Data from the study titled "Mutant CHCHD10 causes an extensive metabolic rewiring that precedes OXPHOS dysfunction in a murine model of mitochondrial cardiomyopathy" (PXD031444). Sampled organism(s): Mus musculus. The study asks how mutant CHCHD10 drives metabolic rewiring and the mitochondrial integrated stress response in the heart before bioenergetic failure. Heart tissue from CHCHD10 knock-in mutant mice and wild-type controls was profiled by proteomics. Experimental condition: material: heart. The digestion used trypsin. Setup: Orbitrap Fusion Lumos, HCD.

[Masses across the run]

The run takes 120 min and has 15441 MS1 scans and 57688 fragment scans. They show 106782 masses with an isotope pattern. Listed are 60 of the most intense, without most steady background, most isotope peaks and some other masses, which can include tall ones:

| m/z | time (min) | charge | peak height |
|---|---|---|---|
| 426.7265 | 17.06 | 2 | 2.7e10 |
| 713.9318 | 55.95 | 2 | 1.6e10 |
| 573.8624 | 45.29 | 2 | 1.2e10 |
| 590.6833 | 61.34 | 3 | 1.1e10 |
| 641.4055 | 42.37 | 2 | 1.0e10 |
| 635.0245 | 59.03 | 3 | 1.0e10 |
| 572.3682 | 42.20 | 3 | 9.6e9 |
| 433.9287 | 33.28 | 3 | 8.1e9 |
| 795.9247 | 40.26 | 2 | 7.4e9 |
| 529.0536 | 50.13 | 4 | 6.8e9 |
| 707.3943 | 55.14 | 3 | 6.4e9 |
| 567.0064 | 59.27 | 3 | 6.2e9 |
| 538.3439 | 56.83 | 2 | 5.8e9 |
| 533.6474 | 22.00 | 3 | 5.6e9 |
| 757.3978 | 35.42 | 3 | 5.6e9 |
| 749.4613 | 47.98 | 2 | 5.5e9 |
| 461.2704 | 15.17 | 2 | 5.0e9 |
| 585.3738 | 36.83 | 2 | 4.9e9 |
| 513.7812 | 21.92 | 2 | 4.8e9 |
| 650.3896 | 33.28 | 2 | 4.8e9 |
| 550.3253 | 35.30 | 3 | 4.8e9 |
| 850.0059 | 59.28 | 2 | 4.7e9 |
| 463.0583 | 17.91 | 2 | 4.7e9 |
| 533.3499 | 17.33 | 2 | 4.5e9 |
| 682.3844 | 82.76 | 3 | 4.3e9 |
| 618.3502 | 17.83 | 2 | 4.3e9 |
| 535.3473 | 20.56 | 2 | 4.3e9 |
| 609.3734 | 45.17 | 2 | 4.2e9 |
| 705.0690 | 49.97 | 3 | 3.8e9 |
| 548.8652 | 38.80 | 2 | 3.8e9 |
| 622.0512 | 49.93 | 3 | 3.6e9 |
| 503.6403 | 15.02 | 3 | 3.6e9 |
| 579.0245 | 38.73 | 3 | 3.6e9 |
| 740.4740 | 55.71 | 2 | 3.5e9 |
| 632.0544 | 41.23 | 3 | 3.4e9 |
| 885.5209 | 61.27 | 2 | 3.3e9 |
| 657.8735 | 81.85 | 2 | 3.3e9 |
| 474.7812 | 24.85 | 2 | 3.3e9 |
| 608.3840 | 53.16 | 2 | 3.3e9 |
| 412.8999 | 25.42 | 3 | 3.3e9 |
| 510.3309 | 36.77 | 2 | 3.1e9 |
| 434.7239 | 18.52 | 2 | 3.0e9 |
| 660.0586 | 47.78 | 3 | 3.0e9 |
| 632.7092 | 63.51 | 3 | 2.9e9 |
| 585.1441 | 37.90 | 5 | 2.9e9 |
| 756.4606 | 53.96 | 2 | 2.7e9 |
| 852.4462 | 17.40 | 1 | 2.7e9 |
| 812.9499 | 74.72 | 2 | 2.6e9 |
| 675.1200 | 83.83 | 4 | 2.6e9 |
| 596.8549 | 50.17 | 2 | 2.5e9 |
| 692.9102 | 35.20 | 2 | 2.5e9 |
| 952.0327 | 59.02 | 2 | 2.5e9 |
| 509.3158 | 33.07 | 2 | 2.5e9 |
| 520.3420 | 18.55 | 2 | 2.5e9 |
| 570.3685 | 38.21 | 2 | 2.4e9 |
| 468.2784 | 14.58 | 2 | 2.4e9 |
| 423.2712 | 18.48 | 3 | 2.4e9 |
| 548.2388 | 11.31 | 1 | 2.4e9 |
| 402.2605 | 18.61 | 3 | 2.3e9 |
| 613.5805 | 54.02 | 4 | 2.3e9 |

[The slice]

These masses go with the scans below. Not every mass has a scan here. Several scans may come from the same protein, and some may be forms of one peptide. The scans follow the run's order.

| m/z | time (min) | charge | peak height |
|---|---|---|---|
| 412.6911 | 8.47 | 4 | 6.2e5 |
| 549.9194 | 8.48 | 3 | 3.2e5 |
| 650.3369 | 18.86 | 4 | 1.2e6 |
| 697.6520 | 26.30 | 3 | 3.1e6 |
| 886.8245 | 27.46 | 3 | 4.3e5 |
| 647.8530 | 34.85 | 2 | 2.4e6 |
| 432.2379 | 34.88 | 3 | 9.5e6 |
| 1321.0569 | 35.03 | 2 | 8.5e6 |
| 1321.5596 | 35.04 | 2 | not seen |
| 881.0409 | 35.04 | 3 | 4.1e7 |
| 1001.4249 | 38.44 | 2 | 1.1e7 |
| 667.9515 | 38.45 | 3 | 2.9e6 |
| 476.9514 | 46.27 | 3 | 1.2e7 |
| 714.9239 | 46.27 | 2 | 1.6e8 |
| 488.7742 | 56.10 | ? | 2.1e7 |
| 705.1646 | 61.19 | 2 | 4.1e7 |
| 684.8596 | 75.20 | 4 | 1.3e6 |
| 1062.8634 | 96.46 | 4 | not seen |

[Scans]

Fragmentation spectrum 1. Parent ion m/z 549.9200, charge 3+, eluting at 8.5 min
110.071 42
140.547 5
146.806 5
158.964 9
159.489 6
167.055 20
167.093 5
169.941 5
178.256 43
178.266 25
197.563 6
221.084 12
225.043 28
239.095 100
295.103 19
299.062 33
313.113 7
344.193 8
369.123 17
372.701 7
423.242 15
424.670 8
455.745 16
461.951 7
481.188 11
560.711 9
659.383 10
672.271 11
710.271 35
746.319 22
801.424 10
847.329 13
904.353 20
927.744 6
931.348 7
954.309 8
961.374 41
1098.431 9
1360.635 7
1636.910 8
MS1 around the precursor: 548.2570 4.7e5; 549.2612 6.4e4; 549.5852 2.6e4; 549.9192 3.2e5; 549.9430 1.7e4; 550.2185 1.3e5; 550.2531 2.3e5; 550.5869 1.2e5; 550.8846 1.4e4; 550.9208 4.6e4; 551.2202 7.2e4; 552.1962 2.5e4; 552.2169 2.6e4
Ions assigned: y5 = 710.271; y6 = 847.329; y7 = 904.353; y8 = 961.374; y8^2+ = 481.188; y9 = 1098.431; b4^2+ = 344.193; b5^2+ = 372.701; b6 = 801.424; imm H = 110.071
ID: [TMTpro]-STGHGGHC[Carbamidomethyl]TNC[Carbamidomethyl]R
How sure: 90%
Protein: Laminin subunit gamma-1 (Lamc1, P02468)

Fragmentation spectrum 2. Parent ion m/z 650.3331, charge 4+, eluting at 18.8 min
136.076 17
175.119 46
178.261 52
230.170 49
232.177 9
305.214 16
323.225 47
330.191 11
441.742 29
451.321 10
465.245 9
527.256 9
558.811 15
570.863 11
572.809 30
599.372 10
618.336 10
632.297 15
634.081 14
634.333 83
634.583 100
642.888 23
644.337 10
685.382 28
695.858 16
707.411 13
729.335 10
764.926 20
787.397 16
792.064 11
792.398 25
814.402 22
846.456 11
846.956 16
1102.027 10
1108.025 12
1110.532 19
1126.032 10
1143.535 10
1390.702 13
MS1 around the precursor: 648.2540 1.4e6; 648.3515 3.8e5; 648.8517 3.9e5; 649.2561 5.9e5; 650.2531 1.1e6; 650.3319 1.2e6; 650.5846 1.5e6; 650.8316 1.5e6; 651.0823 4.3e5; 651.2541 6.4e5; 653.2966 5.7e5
Ions assigned: y1 = 175.119; y4^2+ = 441.742; b1 = 465.245; b4^2+ = 572.809; y10-64 = 1390.702; b9-18^2+ = 792.398; precursor-64^4+ = 634.333; whole tag = 305.214; precursor-64^4+ M+1 = 634.583
ID: [TMTpro]-C[Carbamidomethyl]SC[Carbamidomethyl]K[TMTpro]PGVM[Oxidation]GDK[TMTpro]C[Carbamidomethyl]DR
How sure: 90%
Protein: Laminin subunit gamma-1 (Lamc1, P02468)

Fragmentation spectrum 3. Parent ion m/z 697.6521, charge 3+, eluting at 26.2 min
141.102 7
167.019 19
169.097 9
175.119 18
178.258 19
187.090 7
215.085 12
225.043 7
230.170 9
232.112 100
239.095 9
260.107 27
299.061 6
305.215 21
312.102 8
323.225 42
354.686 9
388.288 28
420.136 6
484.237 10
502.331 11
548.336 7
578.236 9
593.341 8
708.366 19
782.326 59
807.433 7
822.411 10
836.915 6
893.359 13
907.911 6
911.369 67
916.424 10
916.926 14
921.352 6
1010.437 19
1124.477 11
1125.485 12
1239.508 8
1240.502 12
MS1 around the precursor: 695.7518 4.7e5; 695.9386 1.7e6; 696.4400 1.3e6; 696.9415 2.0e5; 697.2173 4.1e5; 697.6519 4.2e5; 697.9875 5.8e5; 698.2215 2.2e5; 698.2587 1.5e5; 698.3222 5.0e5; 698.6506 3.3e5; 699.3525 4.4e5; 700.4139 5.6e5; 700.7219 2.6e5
Ions assigned: y1 = 175.119; y4 = 578.236; y6 = 782.326; y7 = 911.369; y8 = 1010.437; y9 = 1124.477; y10 = 1239.508; y12^2+ = 916.424; b2 = 260.107; b3 = 420.136; b5^2+ = 484.237; y7-18 = 893.359; y12-17^2+ = 907.911; a2 = 232.112; internal-K[TMTpro]D = 548.336; internal-C[Carbamidomethyl]K[TMTpro] = 593.341; internal-C[Carbamidomethyl]K[TMTpro]D = 708.366; internal-VC[Carbamidomethyl]K[TMTpro]D = 807.433; internal-C[Carbamidomethyl]K[TMTpro]DN = 822.411; whole tag = 305.215; y12^2+ M+1 = 916.926; y9 M+1 = 1125.485; y10 M+1 = 1240.502
ID: C[Carbamidomethyl]VC[Carbamidomethyl]K[TMTpro]DNVEGFNC[Carbamidomethyl]ER
How sure: 99%
Protein: Laminin subunit gamma-1 (Lamc1, P02468)

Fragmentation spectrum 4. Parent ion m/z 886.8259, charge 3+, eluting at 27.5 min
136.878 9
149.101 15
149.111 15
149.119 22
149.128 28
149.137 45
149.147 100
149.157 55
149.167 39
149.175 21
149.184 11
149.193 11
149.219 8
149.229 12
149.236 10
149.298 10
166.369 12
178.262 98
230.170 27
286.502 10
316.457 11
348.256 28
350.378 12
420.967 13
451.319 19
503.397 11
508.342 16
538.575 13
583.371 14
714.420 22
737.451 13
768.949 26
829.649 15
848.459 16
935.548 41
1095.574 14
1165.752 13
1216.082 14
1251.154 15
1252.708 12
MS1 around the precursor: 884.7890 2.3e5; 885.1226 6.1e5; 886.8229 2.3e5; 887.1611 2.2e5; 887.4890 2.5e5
Ions assigned: y1 = 451.319; y2 = 508.342; y5 = 737.451; y7 = 935.548; y8 = 1095.574; b5 = 1165.752; b5^2+ = 583.371
ID: [TMTpro]-TK[TMTpro]EVVC[Carbamidomethyl]THC[Carbamidomethyl]PTGTAGK[TMTpro]
How sure: 90%
Protein: Laminin subunit gamma-1 (Lamc1, P02468)

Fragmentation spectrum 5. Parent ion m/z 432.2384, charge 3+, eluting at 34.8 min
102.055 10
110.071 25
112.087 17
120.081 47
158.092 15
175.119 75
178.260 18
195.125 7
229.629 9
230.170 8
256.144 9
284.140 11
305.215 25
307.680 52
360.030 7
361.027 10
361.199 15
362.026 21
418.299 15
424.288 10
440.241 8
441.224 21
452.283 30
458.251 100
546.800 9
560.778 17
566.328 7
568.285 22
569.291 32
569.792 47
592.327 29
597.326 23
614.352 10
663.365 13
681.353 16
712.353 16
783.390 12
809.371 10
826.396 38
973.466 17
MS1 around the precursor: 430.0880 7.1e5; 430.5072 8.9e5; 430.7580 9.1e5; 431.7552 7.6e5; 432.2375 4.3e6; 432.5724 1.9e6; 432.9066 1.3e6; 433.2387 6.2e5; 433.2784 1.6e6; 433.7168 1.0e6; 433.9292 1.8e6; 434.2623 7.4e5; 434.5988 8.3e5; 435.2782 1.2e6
Ions assigned: y1 = 175.119; y2 = 361.199; y3 = 458.251; y3^2+ = 229.629; y4 = 614.352; y4^2+ = 307.680; b1 = 452.283; b2 = 566.328; b3 = 681.353; y1-17 = 158.092; y3-18 = 440.241; y3-17 = 441.224; y4-17 = 597.326; y5-17 = 712.353; y6-17 = 826.396; a1 = 424.288; internal-PW-28 = 256.144; internal-PW = 284.140; imm R-17 = 112.087; imm F = 120.081; whole tag = 305.215
ID: [TMTpro]-FNDRPWR
How sure: 99%
Protein: Laminin subunit gamma-1 (Lamc1, P02468)

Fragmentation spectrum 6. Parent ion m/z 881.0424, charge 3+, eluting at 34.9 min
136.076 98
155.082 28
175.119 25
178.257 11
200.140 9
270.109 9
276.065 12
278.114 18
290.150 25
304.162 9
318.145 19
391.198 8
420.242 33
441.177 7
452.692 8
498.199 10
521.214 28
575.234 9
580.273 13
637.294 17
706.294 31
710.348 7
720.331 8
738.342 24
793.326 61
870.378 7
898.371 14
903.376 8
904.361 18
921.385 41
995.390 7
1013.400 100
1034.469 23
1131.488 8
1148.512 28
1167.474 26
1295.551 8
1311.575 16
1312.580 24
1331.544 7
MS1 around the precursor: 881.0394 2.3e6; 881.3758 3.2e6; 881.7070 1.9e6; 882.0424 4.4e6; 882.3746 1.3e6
Ions assigned: y1 = 175.119; y2 = 304.162; y4 = 521.214; y6 = 706.294; y7 = 793.326; y8 = 921.385; y9 = 1034.469; y10 = 1148.512; y11 = 1311.575; b1 = 420.242; b2 = 580.273; b3 = 637.294; b4 = 738.342; b5 = 898.371; b6 = 1013.400; b8 = 1167.474; y8-18 = 903.376; y8-17 = 904.361; y10-17 = 1131.488; b4-18 = 720.331; b6-18 = 995.390; a4 = 710.348; a5 = 870.378; internal-PG = 155.082; internal-DPG = 270.109; internal-C[Carbamidomethyl]D = 276.065; internal-YN = 278.114; internal-PGY = 318.145; internal-YNL = 391.198; internal-YYN = 441.177; internal-GYYN = 498.199; imm Y = 136.076; y11 M+1 = 1312.580
ID: [TMTpro]-DC[Carbamidomethyl]GTC[Carbamidomethyl]DPGYYNLQSGQGC[Carbamidomethyl]ER
How sure: 99%
Protein: Laminin subunit gamma-1 (Lamc1, P02468)

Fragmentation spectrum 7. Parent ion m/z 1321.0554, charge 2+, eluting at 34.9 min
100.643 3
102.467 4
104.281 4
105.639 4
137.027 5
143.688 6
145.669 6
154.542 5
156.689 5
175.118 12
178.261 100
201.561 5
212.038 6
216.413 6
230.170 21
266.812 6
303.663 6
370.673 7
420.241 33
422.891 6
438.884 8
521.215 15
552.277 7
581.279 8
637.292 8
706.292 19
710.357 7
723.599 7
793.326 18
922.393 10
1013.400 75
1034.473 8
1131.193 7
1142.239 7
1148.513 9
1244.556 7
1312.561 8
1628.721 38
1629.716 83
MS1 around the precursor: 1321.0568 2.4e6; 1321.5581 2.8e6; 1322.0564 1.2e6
Same neutral mass as scan 6, in a different charge state and at about the same time. Shared peaks include scan 6's b3, b6, y1, y4, y6, y7, y9 and y10.
Ions assigned: y1 = 175.118; y4 = 521.215; y6 = 706.292; y7 = 793.326; y9 = 1034.473; y10 = 1148.513; y14 = 1628.721; b1 = 420.241; b3 = 637.292; b6 = 1013.400; a2 = 552.277; precursor-17^2+ = 1312.561
ID: [TMTpro]-DC[Carbamidomethyl]GTC[Carbamidomethyl]DPGYYNLQSGQGC[Carbamidomethyl]ER
How sure: 90%
Protein: Laminin subunit gamma-1 (Lamc1, P02468)

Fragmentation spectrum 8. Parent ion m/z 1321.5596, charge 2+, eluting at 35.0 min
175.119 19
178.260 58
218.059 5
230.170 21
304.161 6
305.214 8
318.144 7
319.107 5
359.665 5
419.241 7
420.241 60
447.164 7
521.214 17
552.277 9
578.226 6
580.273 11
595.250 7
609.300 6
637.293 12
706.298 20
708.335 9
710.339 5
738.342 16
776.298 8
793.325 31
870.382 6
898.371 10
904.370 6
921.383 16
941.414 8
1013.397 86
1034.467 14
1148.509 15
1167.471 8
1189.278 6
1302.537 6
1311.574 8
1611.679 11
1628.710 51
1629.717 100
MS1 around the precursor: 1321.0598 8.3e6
Ions assigned: y1 = 175.119; y2 = 304.161; y4 = 521.214; y6 = 706.298; y7 = 793.325; y8 = 921.383; y9 = 1034.467; y10 = 1148.509; y11 = 1311.574; y14 = 1628.710; b1 = 420.241; b2 = 580.273; b3 = 637.293; b4 = 738.342; b5 = 898.371; b6 = 1013.397; b8 = 1167.471; y3-17 = 447.164; y7-17 = 776.298; y14-17 = 1611.679; a2 = 552.277; a3 = 609.300; a5 = 870.382; internal-C[Carbamidomethyl]G = 218.059; internal-PGY = 318.144; internal-C[Carbamidomethyl]GT = 319.107; internal-PGYYN = 595.250; internal-PGYYNL = 708.335; whole tag = 305.214; y14 M+1 = 1629.717
ID: [TMTpro]-DC[Carbamidomethyl]GTC[Carbamidomethyl]DPGYYNLQSGQGC[Carbamidomethyl]ER picked at isotope +1
How sure: 99%
Protein: Laminin subunit gamma-1 (Lamc1, P02468)

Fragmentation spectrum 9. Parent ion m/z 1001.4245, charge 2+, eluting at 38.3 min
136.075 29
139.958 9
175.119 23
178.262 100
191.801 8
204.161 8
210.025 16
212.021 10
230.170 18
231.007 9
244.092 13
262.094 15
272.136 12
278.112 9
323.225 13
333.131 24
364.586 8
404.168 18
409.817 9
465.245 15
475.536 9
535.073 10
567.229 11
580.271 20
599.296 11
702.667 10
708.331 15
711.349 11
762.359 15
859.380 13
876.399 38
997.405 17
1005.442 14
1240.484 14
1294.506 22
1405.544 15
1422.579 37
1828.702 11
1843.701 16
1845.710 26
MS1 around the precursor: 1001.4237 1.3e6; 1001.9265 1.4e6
Ions assigned: y1 = 175.119; y4 = 599.296; y5 = 762.359; y6 = 876.399; y7 = 1005.442; y9 = 1294.506; y10 = 1422.579; b1 = 465.245; b2 = 580.271; b3 = 708.331; b5 = 997.405; b7 = 1240.484; y2-17 = 272.136; y6-17 = 859.380; y10-17 = 1405.544; internal-DQ = 244.092; internal-NY = 278.112; imm Y = 136.075
ID: [TMTpro]-C[Carbamidomethyl]DQC[Carbamidomethyl]EENYFYNR
How sure: 99%
Protein: Laminin subunit gamma-1 (Lamc1, P02468)

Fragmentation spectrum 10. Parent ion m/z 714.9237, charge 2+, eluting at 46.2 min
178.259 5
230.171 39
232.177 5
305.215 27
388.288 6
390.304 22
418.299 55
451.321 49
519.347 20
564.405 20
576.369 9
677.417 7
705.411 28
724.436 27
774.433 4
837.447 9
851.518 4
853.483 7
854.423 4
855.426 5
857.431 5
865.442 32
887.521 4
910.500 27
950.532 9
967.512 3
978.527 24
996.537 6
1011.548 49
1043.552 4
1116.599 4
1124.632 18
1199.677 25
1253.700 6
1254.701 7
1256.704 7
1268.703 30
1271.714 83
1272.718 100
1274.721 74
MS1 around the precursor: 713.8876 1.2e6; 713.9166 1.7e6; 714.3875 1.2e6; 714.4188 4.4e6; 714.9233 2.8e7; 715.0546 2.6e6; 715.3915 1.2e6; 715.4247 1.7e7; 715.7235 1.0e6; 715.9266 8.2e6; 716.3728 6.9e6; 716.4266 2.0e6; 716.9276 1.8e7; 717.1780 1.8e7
Ions assigned: y1 = 451.321; y2 = 564.405; y3 = 724.436; y4 = 853.483; y5 = 910.500; y6 = 1011.548; b1 = 418.299; b2 = 519.347; b3 = 576.369; b4 = 705.411; b5 = 865.442; b6 = 978.527; a1 = 390.304; a4 = 677.417; a5 = 837.447; a6 = 950.532; whole tag = 305.215
ID: [TMTpro]-LTGEC[Carbamidomethyl]LK[TMTpro]
How sure: 99%
Protein: Laminin subunit gamma-1 (Lamc1, P02468)

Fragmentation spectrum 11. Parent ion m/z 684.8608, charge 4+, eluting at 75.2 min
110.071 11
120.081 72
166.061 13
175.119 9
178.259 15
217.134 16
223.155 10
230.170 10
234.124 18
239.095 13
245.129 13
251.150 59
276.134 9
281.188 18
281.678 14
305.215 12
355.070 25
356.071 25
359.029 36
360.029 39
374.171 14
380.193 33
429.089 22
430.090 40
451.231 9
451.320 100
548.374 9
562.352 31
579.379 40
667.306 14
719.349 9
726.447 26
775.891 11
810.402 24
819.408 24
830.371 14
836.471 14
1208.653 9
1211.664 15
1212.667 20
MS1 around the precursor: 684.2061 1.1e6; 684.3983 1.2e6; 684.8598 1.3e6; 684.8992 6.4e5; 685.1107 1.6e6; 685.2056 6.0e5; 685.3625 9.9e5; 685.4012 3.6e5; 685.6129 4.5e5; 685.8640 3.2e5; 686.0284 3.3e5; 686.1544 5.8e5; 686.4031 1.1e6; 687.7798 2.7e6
Ions assigned: y1 = 451.320; y2 = 579.379; y3 = 726.447; b2 = 251.150; b3 = 380.193; b4 = 451.231; b6 = 667.306; b7 = 830.371; b12^2+ = 719.349; b13^2+ = 775.891; b14^2+ = 819.408; y2-17 = 562.352; y2-17^2+ = 281.678; b14-18^2+ = 810.402; a2 = 223.155; internal-PF-28 = 217.134; internal-PF = 245.129; internal-FQ = 276.134; internal-PFE = 374.171; imm H = 110.071; imm F = 120.081; whole tag = 305.215
ID: LHEATDYPWRPALSPFEFQK[TMTpro]
How sure: 99%
Protein: Laminin subunit gamma-1 (Lamc1, P02468)

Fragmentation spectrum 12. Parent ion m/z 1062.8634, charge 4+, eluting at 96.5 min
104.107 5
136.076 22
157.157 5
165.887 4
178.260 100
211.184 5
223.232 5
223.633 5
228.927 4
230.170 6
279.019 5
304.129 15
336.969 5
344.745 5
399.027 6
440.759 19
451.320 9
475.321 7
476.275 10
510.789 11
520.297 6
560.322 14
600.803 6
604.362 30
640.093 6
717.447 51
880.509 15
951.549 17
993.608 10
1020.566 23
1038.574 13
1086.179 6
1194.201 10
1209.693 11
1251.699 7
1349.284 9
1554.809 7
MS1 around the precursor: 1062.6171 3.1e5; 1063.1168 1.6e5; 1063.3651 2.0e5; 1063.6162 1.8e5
Ions assigned: y1 = 451.320; y9^2+ = 993.608; y16^2+ = 1349.284; b2 = 475.321; b3 = 604.362; b4 = 717.447; b5 = 880.509; b6 = 951.549; b7 = 1038.574; b7-18 = 1020.566; imm Y = 136.076
ID: [TMTpro]-AVEIYASVAQLTPVDSEALENEANK[TMTpro]IK[TMTpro]K[TMTpro] picked at isotope +1
How sure: 75%
Lower-ranked matches: [TMTpro]-AVEIYASVAQLTPVDSEALEN[Deamidated]EANK[TMTpro]IK[TMTpro]K[TMTpro] (confidence 5%); [TMTpro]-AVEIYASVAQLTPVDSEALENEAN[Deamidated]K[TMTpro]IK[TMTpro]K[TMTpro] (confidence 5%)
Protein: Laminin subunit gamma-1 (Lamc1, P02468)

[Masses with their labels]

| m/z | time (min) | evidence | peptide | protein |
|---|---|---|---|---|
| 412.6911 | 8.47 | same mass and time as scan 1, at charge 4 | [TMTpro]-STGHGGHC[Carbamidomethyl]TNC[Carbamidomethyl]R | Lamc1 |
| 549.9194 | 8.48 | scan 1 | [TMTpro]-STGHGGHC[Carbamidomethyl]TNC[Carbamidomethyl]R | Lamc1 |
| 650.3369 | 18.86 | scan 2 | [TMTpro]-C[Carbamidomethyl]SC[Carbamidomethyl]K[TMTpro]PGVM[Oxidation]GDK[TMTpro]C[Carbamidomethyl]DR | Lamc1 |
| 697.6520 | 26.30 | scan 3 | C[Carbamidomethyl]VC[Carbamidomethyl]K[TMTpro]DNVEGFNC[Carbamidomethyl]ER | Lamc1 |
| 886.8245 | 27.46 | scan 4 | [TMTpro]-TK[TMTpro]EVVC[Carbamidomethyl]THC[Carbamidomethyl]PTGTAGK[TMTpro] | Lamc1 |
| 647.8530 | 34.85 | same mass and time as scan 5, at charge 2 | [TMTpro]-FNDRPWR | Lamc1 |
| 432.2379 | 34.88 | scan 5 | [TMTpro]-FNDRPWR | Lamc1 |
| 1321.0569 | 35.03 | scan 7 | [TMTpro]-DC[Carbamidomethyl]GTC[Carbamidomethyl]DPGYYNLQSGQGC[Carbamidomethyl]ER | Lamc1 |
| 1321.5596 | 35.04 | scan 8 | [TMTpro]-DC[Carbamidomethyl]GTC[Carbamidomethyl]DPGYYNLQSGQGC[Carbamidomethyl]ER picked at isotope +1 | Lamc1 |
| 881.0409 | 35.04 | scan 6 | [TMTpro]-DC[Carbamidomethyl]GTC[Carbamidomethyl]DPGYYNLQSGQGC[Carbamidomethyl]ER | Lamc1 |
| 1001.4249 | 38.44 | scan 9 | [TMTpro]-C[Carbamidomethyl]DQC[Carbamidomethyl]EENYFYNR | Lamc1 |
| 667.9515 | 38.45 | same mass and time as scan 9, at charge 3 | [TMTpro]-C[Carbamidomethyl]DQC[Carbamidomethyl]EENYFYNR | Lamc1 |
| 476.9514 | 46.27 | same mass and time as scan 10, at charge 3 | [TMTpro]-LTGEC[Carbamidomethyl]LK[TMTpro] | Lamc1 |
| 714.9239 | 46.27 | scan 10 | [TMTpro]-LTGEC[Carbamidomethyl]LK[TMTpro] | Lamc1 |
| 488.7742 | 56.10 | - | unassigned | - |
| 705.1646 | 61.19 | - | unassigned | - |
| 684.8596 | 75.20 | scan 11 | LHEATDYPWRPALSPFEFQK[TMTpro] | Lamc1 |
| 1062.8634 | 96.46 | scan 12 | [TMTpro]-AVEIYASVAQLTPVDSEALENEANK[TMTpro]IK[TMTpro]K[TMTpro] picked at isotope +1 (uncertain) | Lamc1 |

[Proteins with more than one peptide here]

- Scans 1, 2, 3, 4, 5, 6, 7, 8, 9, 10, 11 and 12: 10 peptides of Laminin subunit gamma-1 (Lamc1, P02468). These scans cover residues 321-327, 358-369, 414-427, 461-474, 625-644, 785-800, 843-849, 913-932, 1010-1021 and 1262-1289 of its 1607 residues.